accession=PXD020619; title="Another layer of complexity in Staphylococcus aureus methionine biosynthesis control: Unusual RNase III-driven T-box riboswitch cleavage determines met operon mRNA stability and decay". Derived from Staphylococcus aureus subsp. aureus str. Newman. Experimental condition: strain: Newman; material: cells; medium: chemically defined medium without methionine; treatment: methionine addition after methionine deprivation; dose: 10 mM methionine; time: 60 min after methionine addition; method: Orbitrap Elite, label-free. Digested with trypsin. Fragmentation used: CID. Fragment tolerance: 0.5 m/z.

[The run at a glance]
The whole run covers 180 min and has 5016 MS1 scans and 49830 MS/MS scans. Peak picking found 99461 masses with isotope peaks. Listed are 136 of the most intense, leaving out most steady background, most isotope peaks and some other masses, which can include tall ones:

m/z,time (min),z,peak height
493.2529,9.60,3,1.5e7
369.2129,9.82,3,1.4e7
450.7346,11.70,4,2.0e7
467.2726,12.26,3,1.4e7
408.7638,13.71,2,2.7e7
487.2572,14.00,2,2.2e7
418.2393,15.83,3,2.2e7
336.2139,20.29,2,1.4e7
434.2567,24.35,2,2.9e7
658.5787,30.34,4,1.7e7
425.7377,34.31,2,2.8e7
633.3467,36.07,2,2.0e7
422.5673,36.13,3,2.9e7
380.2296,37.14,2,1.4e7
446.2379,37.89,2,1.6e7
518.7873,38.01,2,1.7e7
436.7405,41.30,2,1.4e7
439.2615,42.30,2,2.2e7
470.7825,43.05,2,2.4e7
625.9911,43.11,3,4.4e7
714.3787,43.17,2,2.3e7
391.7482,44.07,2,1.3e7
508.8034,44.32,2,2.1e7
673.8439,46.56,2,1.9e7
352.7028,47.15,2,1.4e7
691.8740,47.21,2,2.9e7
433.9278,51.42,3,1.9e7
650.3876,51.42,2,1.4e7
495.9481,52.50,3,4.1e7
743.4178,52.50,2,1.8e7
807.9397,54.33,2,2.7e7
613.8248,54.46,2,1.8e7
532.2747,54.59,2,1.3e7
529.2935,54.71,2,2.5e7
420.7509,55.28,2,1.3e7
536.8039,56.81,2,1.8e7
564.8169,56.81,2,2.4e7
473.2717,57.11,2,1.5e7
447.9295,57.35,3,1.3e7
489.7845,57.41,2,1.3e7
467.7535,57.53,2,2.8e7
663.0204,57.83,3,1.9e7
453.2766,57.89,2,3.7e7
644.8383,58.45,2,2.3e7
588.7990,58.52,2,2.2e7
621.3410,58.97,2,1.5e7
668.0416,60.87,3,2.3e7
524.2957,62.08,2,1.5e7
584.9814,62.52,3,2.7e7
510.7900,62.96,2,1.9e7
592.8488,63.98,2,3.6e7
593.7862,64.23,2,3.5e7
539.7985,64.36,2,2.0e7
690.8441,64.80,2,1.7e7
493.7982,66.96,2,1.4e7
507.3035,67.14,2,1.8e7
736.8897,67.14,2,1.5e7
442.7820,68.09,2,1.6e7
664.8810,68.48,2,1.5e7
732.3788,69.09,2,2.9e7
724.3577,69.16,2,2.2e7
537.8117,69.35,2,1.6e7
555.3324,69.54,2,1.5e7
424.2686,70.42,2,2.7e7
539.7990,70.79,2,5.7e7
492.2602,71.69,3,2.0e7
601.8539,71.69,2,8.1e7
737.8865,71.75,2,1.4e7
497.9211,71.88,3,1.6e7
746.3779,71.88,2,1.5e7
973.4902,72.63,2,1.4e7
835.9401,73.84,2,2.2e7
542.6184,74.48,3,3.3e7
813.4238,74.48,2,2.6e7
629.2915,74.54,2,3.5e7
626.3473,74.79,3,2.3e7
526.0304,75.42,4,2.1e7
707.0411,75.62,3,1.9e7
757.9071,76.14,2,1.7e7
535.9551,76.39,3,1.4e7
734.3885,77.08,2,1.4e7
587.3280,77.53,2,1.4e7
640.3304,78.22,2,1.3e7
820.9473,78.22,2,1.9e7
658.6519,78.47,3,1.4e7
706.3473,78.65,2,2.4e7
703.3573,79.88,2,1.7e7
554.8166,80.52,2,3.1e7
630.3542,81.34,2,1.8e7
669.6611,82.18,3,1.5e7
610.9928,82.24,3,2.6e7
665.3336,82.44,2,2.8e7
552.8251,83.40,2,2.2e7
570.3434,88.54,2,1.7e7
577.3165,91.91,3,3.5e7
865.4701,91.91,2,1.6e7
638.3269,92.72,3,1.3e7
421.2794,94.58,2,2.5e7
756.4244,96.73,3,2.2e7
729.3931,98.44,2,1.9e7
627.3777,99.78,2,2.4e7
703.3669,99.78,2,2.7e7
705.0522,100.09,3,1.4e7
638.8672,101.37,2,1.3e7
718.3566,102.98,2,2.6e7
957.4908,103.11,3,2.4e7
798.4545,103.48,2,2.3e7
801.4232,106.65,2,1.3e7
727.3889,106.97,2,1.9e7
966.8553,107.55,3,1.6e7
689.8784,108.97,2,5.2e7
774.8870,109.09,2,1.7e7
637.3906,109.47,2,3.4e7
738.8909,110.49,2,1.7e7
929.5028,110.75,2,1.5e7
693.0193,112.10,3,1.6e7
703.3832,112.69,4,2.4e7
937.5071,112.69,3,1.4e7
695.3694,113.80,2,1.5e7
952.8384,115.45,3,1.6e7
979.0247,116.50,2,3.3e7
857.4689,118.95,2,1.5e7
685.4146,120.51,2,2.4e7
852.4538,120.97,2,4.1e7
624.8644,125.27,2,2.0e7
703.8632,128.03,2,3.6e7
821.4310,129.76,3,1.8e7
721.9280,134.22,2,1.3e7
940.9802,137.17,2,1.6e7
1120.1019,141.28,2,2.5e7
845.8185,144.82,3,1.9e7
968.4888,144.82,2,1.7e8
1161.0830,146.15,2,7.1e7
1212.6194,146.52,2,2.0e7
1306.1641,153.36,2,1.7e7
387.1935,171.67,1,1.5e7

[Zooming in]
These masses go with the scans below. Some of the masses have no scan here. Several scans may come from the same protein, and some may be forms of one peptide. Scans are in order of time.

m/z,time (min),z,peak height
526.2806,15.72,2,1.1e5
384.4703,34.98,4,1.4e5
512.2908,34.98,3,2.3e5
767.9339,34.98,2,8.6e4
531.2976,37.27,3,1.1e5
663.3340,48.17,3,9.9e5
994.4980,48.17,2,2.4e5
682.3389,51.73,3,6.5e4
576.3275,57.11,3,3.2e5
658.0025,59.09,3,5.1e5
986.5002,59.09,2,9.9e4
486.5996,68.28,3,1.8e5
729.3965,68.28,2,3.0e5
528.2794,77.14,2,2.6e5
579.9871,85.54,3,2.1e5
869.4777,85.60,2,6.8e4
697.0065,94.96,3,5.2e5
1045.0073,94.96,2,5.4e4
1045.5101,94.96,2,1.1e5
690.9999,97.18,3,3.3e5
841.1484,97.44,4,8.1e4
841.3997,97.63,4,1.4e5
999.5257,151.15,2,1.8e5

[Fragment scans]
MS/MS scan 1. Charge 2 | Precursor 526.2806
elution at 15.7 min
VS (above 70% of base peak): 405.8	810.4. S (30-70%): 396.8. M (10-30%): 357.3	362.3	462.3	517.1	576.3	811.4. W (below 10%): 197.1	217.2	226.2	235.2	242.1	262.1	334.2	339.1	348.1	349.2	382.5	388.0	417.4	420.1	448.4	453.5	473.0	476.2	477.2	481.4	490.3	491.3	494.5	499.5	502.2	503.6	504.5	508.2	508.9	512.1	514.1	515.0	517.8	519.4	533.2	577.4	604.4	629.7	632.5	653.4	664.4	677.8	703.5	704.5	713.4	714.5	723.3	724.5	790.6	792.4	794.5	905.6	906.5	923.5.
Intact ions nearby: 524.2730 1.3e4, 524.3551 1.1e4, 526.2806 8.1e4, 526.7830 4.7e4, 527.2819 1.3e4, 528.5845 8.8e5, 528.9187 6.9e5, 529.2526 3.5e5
Annotation:
349.2: y3 +SDK
420.1: y4 +A
519.4: y5 +V
576.3: y6 +G
713.4: y7 +H
357.3: y7++
810.4: y8 +P
405.8: y8++
923.5: y9 +L
462.3: y9++
242.1: b3 +GAL
476.2: b5 +PH
703.5: b8 +GVA
790.6: b9 +S
905.6: b10 +D
502.2: y5-NH3
792.4: y8-H2O
396.8: y8-H2O++
517.1: precursor-H2O++
477.2: b5 isotope
577.4: y6 isotope
704.5: b8 isotope
714.5: y7 isotope
811.4: y8 isotope
Candidate: GALPHGVASDK
Chance of being right: 0.99
Source protein: Proline dipeptidase (NWMN_1434, A0A0H3KCW8)

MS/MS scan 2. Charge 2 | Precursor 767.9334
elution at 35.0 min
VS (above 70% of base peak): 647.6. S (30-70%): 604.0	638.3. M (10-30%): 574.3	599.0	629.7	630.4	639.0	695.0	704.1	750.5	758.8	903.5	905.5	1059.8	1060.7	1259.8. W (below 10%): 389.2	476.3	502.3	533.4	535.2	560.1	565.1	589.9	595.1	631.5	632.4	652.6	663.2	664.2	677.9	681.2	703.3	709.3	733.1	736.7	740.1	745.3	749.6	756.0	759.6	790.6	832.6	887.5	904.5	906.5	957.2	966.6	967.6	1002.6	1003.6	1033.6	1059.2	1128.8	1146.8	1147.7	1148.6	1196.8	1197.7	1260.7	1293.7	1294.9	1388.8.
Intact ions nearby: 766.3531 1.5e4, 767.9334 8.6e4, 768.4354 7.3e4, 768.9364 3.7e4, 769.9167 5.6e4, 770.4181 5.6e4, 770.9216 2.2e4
Compared with scan 1, the neutral mass is about 483.31 Da heavier. The peaks in common include that scan's b5, b9 and b10. Moved by the same mass: scan 1's y3 to 832.6 (y7 here), y4 to 903.5 (y8 here), y5 to 1002.6 (y9 here), y6 to 1059.8 (y10 here), y7 to 1196.8 (y11 here).
Annotation:
389.2: y3 +IEK
630.4: y5 +KI
832.6: y7 +SD
903.5: y8 +A
1002.6: y9 +V
1059.8: y10 +G
1196.8: y11 +H
599.0: y11++
1293.7: y12 +P
647.6: y12++
704.1: y13++ +L
476.3: b5
533.4: b6 +G
632.4: b7 +V
790.6: b9 +AS
905.5: b10 +D
1033.6: b11 +K
1146.8: b12 +I
1259.8: b13 +I
1388.8: b14 +E
638.3: y12-H2O++
887.5: b10-H2O
1128.8: b12-H2O
695.0: b14++ or y13-H2O++
758.8: precursor-H2O++
631.5: y5 isotope
904.5: y8 isotope
906.5: b10 isotope
1003.6: y9 isotope
1060.7: y10 isotope
1147.7: b12 isotope
1197.7: y11 isotope
1260.7: b13 isotope
1294.9: y12 isotope
Candidate: GALPHGVASDKIIEK
Chance of being right: 0.99
Source protein: Proline dipeptidase (NWMN_1434, A0A0H3KCW8)

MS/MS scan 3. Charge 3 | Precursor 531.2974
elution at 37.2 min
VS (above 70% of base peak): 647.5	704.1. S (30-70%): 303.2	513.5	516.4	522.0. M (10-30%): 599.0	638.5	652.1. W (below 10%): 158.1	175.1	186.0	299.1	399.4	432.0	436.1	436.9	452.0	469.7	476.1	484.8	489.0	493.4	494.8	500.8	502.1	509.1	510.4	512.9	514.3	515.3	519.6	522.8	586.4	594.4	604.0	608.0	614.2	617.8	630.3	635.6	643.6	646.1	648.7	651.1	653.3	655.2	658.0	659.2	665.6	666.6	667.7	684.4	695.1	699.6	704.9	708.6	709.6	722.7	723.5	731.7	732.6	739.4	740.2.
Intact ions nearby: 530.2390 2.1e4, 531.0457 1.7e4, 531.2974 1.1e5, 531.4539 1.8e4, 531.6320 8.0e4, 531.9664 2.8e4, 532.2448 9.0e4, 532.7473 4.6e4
Relative to scan 2, the neutral mass is about 57.02 Da heavier. Recurring here: that scan's y11++, y12++ and y13++.
Annotation:
599.0: y11++
647.5: y12++ +P
704.1: y13++ +L
469.7: y13+++
186.0: b2 +(cam)-GA
299.1: b3 +L
638.5: y12-H2O++
158.1: a2
Candidate: (cam)-GALPHGVASDKIIEK
Chance of being right: 0.85
Next best: anything else (0.15)
Source protein: Proline dipeptidase (NWMN_1434, A0A0H3KCW8)

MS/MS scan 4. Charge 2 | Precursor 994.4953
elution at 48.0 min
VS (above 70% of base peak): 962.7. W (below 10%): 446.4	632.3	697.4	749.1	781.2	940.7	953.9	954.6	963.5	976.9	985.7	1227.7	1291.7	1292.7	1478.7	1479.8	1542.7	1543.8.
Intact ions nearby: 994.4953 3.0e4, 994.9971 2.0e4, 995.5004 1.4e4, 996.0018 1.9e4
Annotation:
446.4: y4
632.3: y6 +AD
1291.7: y13
781.2: y15++ +IR
697.4: b6
1227.7: b12
1542.7: b15 +EAD
985.7: precursor-H2O++
1292.7: y13 isotope
Candidate: AINEIRPGM(ox)TGAEADAISR
Chance of being right: 0.90
Source protein: Proline dipeptidase (NWMN_1434, A0A0H3KCW8)

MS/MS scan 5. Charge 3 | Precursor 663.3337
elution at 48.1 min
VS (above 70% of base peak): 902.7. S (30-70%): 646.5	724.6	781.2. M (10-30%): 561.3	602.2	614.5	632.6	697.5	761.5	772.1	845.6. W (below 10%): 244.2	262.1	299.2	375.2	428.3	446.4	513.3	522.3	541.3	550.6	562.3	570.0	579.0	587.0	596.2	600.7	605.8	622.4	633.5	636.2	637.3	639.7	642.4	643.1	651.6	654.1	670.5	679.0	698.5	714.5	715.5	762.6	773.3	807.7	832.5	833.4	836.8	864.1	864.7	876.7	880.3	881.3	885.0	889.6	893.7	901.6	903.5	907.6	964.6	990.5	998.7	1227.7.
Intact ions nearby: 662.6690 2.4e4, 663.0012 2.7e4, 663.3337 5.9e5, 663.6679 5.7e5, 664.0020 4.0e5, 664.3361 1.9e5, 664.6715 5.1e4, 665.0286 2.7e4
The same neutral mass as scan 4, in a different charge state and at about the same time. Shared peaks include scan 4's b6, b12, y4, y6 and y15++.
Annotation:
446.4: y4
561.3: y5 +D
632.6: y6 +A
761.5: y7 +E
832.5: y8 +A
889.6: y9 +G
990.5: y10 +T
646.5: y13++ +PGM(ox)
724.6: y14++ +R
781.2: y15++ +I
845.6: y16++ +E
902.7: y17++ +N
602.2: y17+++
299.2: b3 +AIN
697.5: b6 +EIR
550.6: b10++
579.0: b11++ +G
1227.7: b12 +A
614.5: b12++
679.0: b13++ +E
714.5: b14++ +A
807.7: b16++ +DA
864.1: b17++ +I
893.7: y17-H2O++
596.2: y17-H2O+++
772.1: b15++ or y15-H2O++
562.3: y5 isotope
633.5: y6 isotope
698.5: b6 isotope
762.6: y7 isotope
833.4: y8 isotope
Candidate: AINEIRPGM(ox)TGAEADAISR
Chance of being right: 0.99
Source protein: Proline dipeptidase (NWMN_1434, A0A0H3KCW8)

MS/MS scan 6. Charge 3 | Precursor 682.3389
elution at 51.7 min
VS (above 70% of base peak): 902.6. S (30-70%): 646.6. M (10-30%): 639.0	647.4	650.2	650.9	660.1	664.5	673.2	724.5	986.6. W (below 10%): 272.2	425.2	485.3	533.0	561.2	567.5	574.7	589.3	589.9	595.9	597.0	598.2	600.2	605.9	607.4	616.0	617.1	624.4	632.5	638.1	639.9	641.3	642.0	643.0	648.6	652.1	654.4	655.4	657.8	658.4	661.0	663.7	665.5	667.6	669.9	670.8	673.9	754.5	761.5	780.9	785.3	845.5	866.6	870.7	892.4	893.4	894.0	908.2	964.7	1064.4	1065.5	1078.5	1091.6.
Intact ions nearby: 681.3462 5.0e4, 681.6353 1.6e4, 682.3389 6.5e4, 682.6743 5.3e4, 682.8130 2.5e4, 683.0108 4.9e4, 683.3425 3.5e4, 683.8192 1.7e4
Annotation:
761.5: y7
646.6: y13++
724.5: y14++ +R
780.9: y15++ +I
845.5: y16++ +E
902.6: y17++ +N
485.3: b4
754.5: b6 +IR
607.4: b11++
892.4: b17++
Candidate: (cam)-AINEIRPGM(ox)TGAEADAISR
Chance of being right: 0.45
Next best: (cam)-AINEIRP(ox)GMTGAEADAISR (0.25); anything else (0.30)
Positional isomers that this scan does not fully resolve.
Source protein: Proline dipeptidase (NWMN_1434, A0A0H3KCW8), if the peptide is right

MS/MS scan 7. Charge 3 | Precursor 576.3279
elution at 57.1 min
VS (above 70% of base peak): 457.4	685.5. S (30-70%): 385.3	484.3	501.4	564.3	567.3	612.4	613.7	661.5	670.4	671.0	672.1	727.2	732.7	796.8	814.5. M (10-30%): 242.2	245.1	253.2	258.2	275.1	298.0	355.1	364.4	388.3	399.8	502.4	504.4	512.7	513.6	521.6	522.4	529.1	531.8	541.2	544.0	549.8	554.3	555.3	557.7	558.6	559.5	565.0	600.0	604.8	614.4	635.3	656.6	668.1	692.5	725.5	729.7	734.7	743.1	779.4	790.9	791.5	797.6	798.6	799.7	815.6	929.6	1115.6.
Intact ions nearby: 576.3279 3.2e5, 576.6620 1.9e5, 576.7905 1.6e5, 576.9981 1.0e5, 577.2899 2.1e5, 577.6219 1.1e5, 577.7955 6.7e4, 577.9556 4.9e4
Annotation:
275.1: y2 +QK
388.3: y3 +I
501.4: y4 +L
685.5: y6 +IA
814.5: y7 +E
929.6: y8 +D
1115.6: y10 +DA
558.6: y10++
672.1: y12++ +VK
729.7: y13++ +D
385.3: b3 +IRD
484.3: b4 +V
612.4: b5 +K
364.4: b6++ +D
399.8: b7++ +A
457.4: b8++ +D
613.7: b11++ +EIA
670.4: b12++ +L
727.2: b13++ +I
790.9: b14++ +Q
258.2: y2-NH3
253.2: b2-NH3
661.5: b12-H2O++
242.2: a2
502.4: y4 isotope
815.6: y7 isotope
Candidate: IRDVKDADEIALIQK
Chance of being right: 0.99
Source protein: Proline dipeptidase (NWMN_1434, A0A0H3KCW8)

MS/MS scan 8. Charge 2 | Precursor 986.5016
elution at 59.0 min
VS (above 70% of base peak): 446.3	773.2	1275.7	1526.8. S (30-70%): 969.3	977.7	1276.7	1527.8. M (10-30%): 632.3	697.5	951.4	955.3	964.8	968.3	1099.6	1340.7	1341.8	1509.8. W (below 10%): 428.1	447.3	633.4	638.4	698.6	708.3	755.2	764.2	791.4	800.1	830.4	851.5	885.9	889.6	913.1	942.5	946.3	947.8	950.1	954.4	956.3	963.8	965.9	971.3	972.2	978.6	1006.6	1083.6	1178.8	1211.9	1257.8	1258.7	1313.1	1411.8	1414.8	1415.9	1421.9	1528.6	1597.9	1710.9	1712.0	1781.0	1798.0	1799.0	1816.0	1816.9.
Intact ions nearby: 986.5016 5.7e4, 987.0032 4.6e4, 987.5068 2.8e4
Compared with scan 4, this peptide measures about 15.99 Da lighter. Recurring here: scan 4's b6, y4 and y6. Shifted by that mass, divided by the ion's charge: that scan's b15 to 1526.8, y13 to 1275.7, y15++ to 773.2.
Annotation:
446.3: y4
632.3: y6 +AD
889.6: y9 +GAE
1275.7: y13
638.4: y13++
773.2: y15++ +IR
951.4: y18++ +INE
428.1: b4
697.5: b6 +IR
851.5: b8 +PG
1083.6: b10 +MT
1340.7: b13 +GAE
1411.8: b14 +A
1526.8: b15 +D
1597.9: b16 +A
1710.9: b17 +I
1798.0: b18 +S
1257.8: y13-H2O
1258.7: y13-NH3
1414.8: y14-NH3
1509.8: b15-NH3
1781.0: b18-NH3
977.7: precursor-H2O++
447.3: y4 isotope
633.4: y6 isotope
698.6: b6 isotope
1276.7: y13 isotope
1341.8: b13 isotope
1415.9: y14-NH3 isotope
1527.8: b15 isotope
1712.0: b17 isotope
1799.0: b18 isotope
Candidate: AINEIRPGMTGAEADAISR
Chance of being right: 0.99
Source protein: Proline dipeptidase (NWMN_1434, A0A0H3KCW8)

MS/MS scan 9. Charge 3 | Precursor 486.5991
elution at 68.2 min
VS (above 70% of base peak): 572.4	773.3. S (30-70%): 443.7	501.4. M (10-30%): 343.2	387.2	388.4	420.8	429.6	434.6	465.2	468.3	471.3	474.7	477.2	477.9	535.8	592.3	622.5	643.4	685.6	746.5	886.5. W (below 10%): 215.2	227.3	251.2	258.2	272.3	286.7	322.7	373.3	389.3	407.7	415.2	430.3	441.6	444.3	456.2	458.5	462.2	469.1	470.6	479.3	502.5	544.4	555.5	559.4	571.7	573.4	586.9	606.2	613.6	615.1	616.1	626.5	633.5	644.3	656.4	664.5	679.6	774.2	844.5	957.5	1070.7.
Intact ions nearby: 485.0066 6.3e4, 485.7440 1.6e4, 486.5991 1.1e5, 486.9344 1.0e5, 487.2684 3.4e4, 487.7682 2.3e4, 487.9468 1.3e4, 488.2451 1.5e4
Compared with scan 7, this peptide measures about 269.19 Da lighter. Shared peaks include scan 7's y3, y4 and y6. Moved by the same mass, divided by the ion's charge: scan 7's b4 to 215.2 (b2 here), b5 to 343.2 (b3 here), b8++ to 322.7 (b6++ here), b11++ to 479.3 (b9++ here), b12++ to 535.8 (b10++ here).
Annotation:
388.4: y3 +IQK
501.4: y4 +L
251.2: y4++
572.4: y5 +A
286.7: y5++
685.6: y6 +I
465.2: y8++ +DE
622.5: y11++ +KDA
215.2: b2 +DV
343.2: b3 +K
322.7: b6++ +DAD
773.3: b7 +E
387.2: b7++
886.5: b8 +I
443.7: b8++
957.5: b9 +A
479.3: b9++
1070.7: b10 +L
535.8: b10++
592.3: b11++ +I
656.4: b12++ +Q
258.2: y2-NH3
430.3: a4
389.3: y3 isotope
502.5: y4 isotope
573.4: y5 isotope
774.2: b7 isotope
Candidate: DVKDADEIALIQK
Chance of being right: 0.99
Source protein: Proline dipeptidase (NWMN_1434, A0A0H3KCW8)

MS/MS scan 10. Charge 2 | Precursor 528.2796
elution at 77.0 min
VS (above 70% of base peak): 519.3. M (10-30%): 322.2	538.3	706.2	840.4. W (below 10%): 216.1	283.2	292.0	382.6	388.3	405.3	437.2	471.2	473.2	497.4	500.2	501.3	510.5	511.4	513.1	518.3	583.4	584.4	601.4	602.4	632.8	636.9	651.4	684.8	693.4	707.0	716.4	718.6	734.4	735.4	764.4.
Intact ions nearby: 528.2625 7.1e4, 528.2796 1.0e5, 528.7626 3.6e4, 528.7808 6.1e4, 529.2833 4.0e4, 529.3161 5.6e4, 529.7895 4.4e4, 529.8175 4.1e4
Annotation:
322.2: y2 +FR
437.2: y3 +D
538.3: y4 +T
651.4: y5 +I
764.4: y6 +L
405.3: b3 +QYL
518.3: b4 +I
734.4: b6 +TD
388.3: b3-NH3
501.3: b4-NH3
601.4: b5-H2O
602.4: b5-NH3
716.4: b6-H2O
519.3: precursor-H2O++
735.4: b6 isotope
Candidate: QYLITDFR
Chance of being right: 0.99
Source protein: Proline dipeptidase (NWMN_1434, A0A0H3KCW8)

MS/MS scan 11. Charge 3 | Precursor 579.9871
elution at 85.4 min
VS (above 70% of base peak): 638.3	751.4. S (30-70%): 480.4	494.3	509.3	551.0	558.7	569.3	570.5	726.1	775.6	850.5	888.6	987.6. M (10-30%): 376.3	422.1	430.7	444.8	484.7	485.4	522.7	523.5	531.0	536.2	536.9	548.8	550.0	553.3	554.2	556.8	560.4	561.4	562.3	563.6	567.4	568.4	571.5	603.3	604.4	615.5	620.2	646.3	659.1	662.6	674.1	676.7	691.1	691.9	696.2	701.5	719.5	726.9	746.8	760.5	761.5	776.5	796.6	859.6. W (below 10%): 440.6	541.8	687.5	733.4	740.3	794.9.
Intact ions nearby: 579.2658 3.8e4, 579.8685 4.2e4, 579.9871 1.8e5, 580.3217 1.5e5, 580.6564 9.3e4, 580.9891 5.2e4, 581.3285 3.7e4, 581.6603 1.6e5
Annotation:
509.3: y4
638.3: y5 +E
751.4: y6 +L
850.5: y7 +V
775.6: b6
888.6: b7 +I
444.8: b7++
987.6: b8 +V
494.3: b8++
551.0: b9++ +L
615.5: b10++ +E
659.1: b11++ +S
796.6: b13++ +QM(ox)
733.4: y6-H2O
776.5: b6 isotope
Candidate: LKEIYQIVLESQM(ox)K
Chance of being right: 0.99
Source protein: Proline dipeptidase (NWMN_1434, A0A0H3KCW8)

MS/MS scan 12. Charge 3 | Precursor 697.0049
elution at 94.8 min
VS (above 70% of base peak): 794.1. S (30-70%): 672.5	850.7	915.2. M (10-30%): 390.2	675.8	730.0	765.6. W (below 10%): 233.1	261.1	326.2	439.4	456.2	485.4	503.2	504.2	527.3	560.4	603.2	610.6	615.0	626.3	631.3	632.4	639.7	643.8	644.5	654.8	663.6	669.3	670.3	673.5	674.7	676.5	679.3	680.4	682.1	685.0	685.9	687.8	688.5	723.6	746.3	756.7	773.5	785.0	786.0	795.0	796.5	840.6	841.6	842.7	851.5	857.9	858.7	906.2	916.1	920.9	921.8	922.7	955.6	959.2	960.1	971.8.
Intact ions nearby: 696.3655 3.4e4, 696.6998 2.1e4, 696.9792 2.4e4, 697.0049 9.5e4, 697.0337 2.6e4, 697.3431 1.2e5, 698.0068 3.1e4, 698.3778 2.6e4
Annotation:
456.2: y4
527.3: y5 +A
626.3: y6 +V
955.6: y9 +DTI
643.8: y12++ +PSF
672.5: y13++ +G
730.0: y14++ +D
765.6: y15++ +A
794.1: y16++ +G
850.7: y17++ +L
915.2: y18++ +E
261.1: b2 +M(ox)L
390.2: b3 +E
503.2: b4 +L
560.4: b5 +G
631.3: b6 +A
746.3: b7 +D
675.8: b13++
785.0: y16-H2O++
906.2: y18-H2O++
233.1: a2
504.2: b4 isotope
632.4: b6 isotope
Candidate: M(ox)LELGADGPSFDTIVASGHR
Chance of being right: 0.99
Source protein: Proline dipeptidase (NWMN_1434, A0A0H3KCW8)

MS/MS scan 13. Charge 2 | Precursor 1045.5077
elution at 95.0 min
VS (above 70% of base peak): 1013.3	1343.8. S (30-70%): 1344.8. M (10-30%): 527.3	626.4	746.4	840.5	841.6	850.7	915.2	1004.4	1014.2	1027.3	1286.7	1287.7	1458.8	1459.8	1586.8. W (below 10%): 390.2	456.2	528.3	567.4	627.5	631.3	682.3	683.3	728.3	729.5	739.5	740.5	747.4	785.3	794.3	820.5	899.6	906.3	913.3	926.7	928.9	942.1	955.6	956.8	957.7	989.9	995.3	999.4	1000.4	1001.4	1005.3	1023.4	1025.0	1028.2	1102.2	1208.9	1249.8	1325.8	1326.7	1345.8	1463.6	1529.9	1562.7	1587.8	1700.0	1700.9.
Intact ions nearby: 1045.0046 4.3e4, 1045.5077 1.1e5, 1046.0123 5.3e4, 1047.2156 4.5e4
Annotation:
456.2: y4
527.3: y5 +A
626.4: y6 +V
739.5: y7 +I
840.5: y8 +T
955.6: y9 +D
1286.7: y12 +PSF
1343.8: y13 +G
1458.8: y14 +D
1529.9: y15 +A
1586.8: y16 +G
1700.0: y17 +L
850.7: y17++
915.2: y18++ +E
390.2: b3 +M(ox)LE
631.3: b6 +LGA
746.4: b7 +D
1463.6: b14
1562.7: b15 +V
1325.8: y13-H2O
728.3: b7-H2O
785.3: b8-H2O
528.3: y5 isotope
627.5: y6 isotope
747.4: b7 isotope
956.8: y9 isotope
1287.7: y12 isotope
1344.8: y13 isotope
1459.8: y14 isotope
1587.8: y16 isotope
1700.9: y17 isotope
Candidate: M(ox)LELGADGPSFDTIVASGHR via the M+1 peak
Chance of being right: 0.99
Source protein: Proline dipeptidase (NWMN_1434, A0A0H3KCW8)

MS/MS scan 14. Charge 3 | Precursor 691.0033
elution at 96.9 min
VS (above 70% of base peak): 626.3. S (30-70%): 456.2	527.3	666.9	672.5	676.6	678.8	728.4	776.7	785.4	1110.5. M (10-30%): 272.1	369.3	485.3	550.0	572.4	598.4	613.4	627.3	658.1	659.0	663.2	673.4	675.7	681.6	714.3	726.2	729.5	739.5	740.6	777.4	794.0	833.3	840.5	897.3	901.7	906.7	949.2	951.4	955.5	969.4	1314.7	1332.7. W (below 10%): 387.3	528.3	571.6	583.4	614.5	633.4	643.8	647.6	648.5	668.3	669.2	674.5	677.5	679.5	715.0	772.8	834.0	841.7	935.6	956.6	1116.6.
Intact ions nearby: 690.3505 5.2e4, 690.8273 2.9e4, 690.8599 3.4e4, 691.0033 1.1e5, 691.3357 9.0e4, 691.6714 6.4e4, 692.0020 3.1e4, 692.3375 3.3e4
Relative to scan 12, this peptide measures about 18.00 Da lighter. Shared peaks include that scan's y4, y5, y6, y9, y12++, y13++ and y16++. Shifted by that mass, divided by the ion's charge: that scan's b4 to 485.3, b6 to 613.4, b7 to 728.4, b13++ to 666.9.
Annotation:
369.3: y3 +GHR
456.2: y4 +S
527.3: y5 +A
626.3: y6 +V
739.5: y7 +I
840.5: y8 +T
955.5: y9 +D
643.8: y12++ +PSF
672.5: y13++ +G
794.0: y16++ +GAD
485.3: b4
613.4: b6 +GA
728.4: b7 +D
785.4: b8 +G
969.4: b10 +PS
1116.6: b11 +F
1332.7: b13 +DT
666.9: b13++
772.8: b15++ +IV
949.2: b19++
951.4: b10-H2O
550.0: b11-H2O++
528.3: y5 isotope
614.5: b6 isotope
627.3: y6 isotope
729.5: b7 isotope
740.6: y7 isotope
841.7: y8 isotope
956.6: y9 isotope
Candidate: M(ox)LE(-h2o)LGADGPSFDTIVASGHR
Chance of being right: 0.80
Next best: anything else (0.20)
Source protein: Proline dipeptidase (NWMN_1434, A0A0H3KCW8), if the peptide is right

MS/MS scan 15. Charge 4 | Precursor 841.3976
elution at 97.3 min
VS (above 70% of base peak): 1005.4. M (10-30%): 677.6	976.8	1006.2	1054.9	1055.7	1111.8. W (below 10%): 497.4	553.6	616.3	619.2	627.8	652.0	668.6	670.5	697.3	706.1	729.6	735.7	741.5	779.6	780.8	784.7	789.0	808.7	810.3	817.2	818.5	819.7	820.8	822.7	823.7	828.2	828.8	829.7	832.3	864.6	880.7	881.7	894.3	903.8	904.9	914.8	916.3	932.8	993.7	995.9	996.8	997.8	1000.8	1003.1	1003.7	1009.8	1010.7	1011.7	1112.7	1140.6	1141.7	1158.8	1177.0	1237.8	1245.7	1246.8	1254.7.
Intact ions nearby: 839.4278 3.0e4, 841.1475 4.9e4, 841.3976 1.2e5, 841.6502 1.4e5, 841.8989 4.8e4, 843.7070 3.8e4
Annotation: none
Candidate: no reliable match

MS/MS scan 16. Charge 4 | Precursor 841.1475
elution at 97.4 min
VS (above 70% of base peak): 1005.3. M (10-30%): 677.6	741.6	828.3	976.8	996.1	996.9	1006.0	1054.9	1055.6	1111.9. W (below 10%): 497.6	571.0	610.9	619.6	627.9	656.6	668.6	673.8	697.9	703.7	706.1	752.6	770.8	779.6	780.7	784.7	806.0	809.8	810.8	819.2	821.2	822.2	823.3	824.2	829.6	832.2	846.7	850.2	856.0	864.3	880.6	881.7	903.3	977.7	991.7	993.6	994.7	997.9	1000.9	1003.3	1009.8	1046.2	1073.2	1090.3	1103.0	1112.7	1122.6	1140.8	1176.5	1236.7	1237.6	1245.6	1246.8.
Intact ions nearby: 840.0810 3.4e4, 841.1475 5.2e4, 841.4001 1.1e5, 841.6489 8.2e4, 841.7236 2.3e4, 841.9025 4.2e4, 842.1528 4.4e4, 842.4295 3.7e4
Annotation:
1245.6: y10
903.3: y15++
976.8: y16++ +F
1005.3: y17++ +G
1054.9: y18++ +V
1111.9: y19++ +N
864.3: b7
677.6: b11++
828.3: b21+++
829.6: y14-H2O++
996.1: y17-H2O++
741.6: y12++ or y19+++
1246.8: y10 isotope
Candidate: ELLHQENFENVGFEGHHVSYDTYLELNK
Chance of being right: 0.99
Source protein: Proline dipeptidase (NWMN_1434, A0A0H3KCW8)

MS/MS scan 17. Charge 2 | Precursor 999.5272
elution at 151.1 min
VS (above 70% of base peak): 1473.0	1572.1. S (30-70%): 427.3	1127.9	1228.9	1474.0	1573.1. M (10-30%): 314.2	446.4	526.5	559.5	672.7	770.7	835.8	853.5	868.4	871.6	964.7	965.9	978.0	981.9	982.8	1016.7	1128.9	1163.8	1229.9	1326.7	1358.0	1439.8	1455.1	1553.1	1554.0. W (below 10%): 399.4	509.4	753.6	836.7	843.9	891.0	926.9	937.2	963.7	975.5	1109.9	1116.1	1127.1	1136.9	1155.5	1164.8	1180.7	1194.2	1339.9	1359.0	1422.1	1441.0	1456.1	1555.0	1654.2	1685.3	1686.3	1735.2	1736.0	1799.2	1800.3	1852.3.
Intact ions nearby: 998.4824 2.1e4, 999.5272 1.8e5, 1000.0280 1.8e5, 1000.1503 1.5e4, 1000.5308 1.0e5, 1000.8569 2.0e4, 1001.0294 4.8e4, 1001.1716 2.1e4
Annotation:
446.4: y4
559.5: y5 +L
672.7: y6 +I
835.8: y7 +Y
964.7: y8 +E
1127.9: y9 +Y
1228.9: y10 +T
1358.0: y11 +E
1473.0: y12 +D
1572.1: y13 +V
1685.3: y14 +I
1799.2: y15 +N
314.2: b3 +(cam)-AAN
427.3: b4 +I
526.5: b5 +V
770.7: b7 +DE
871.6: b8 +T
1163.8: b10 +YE
1326.7: b11 +Y
1439.8: b12 +I
1553.1: b13 +L
1654.2: b14 +T
1852.3: b16 +VV
1109.9: y9-H2O
1339.9: y11-H2O
1554.0: y13-H2O
926.9: y16-H2O++
509.4: b5-NH3
753.6: b7-NH3
853.5: b8-H2O
1016.7: b9-H2O
1422.1: b12-H2O
1735.2: b15-H2O
399.4: a4
836.7: y7 isotope
965.9: y8 isotope
1128.9: y9 isotope
1164.8: b10 isotope
1229.9: y10 isotope
1359.0: y11 isotope
1474.0: y12 isotope
1555.0: y13-H2O isotope
1573.1: y13 isotope
1686.3: y14 isotope
1800.3: y15 isotope
Candidate: (cam)-AANIVDETYEYILTVVK
Chance of being right: 0.70
Next best: anything else (0.30)
Source protein: Proline dipeptidase (NWMN_1434, A0A0H3KCW8), if the peptide is right

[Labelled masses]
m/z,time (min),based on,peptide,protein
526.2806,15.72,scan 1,GALPHGVASDK,Proline dipeptidase (A0A0H3KCW8)
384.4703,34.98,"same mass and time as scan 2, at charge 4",GALPHGVASDKIIEK,Proline dipeptidase (A0A0H3KCW8)
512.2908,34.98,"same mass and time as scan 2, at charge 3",GALPHGVASDKIIEK,Proline dipeptidase (A0A0H3KCW8)
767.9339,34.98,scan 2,GALPHGVASDKIIEK,Proline dipeptidase (A0A0H3KCW8)
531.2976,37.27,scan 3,(cam)-GALPHGVASDKIIEK,Proline dipeptidase (A0A0H3KCW8)
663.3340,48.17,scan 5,AINEIRPGM(ox)TGAEADAISR,Proline dipeptidase (A0A0H3KCW8)
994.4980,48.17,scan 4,AINEIRPGM(ox)TGAEADAISR,Proline dipeptidase (A0A0H3KCW8)
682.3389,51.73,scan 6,(cam)-AINEIRPGM(ox)TGAEADAISR (only a guess),"Proline dipeptidase (A0A0H3KCW8), if the peptide is right"
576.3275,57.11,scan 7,IRDVKDADEIALIQK,Proline dipeptidase (A0A0H3KCW8)
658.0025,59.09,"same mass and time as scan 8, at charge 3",AINEIRPGMTGAEADAISR,Proline dipeptidase (A0A0H3KCW8)
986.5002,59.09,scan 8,AINEIRPGMTGAEADAISR,Proline dipeptidase (A0A0H3KCW8)
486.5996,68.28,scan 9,DVKDADEIALIQK,Proline dipeptidase (A0A0H3KCW8)
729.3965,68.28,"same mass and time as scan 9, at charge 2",DVKDADEIALIQK,Proline dipeptidase (A0A0H3KCW8)
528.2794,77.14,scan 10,QYLITDFR,Proline dipeptidase (A0A0H3KCW8)
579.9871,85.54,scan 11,LKEIYQIVLESQM(ox)K,Proline dipeptidase (A0A0H3KCW8)
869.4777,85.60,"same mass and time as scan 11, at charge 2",LKEIYQIVLESQM(ox)K,Proline dipeptidase (A0A0H3KCW8)
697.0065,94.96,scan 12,M(ox)LELGADGPSFDTIVASGHR,Proline dipeptidase (A0A0H3KCW8)
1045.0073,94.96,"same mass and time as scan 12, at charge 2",M(ox)LELGADGPSFDTIVASGHR,Proline dipeptidase (A0A0H3KCW8)
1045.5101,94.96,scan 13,M(ox)LELGADGPSFDTIVASGHR via the M+1 peak,Proline dipeptidase (A0A0H3KCW8)
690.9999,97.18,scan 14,M(ox)LE(-h2o)LGADGPSFDTIVASGHR (uncertain),"Proline dipeptidase (A0A0H3KCW8), if the peptide is right"
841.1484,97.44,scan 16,ELLHQENFENVGFEGHHVSYDTYLELNK,Proline dipeptidase (A0A0H3KCW8)
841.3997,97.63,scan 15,unknown,-
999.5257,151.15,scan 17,(cam)-AANIVDETYEYILTVVK (uncertain),"Proline dipeptidase (A0A0H3KCW8), if the peptide is right"

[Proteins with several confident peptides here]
- Scans 1, 2, 3, 4, 5, 7, 8, 9, 10, 11, 12, 13 and 16: 9 peptides of Proline dipeptidase (NWMN_1434, A0A0H3KCW8). These scans cover residues 47-54, 81-108, 123-137, 170-204 and 236-268 of its 353 residues. Scans 6, 14 and 17 may belong here too.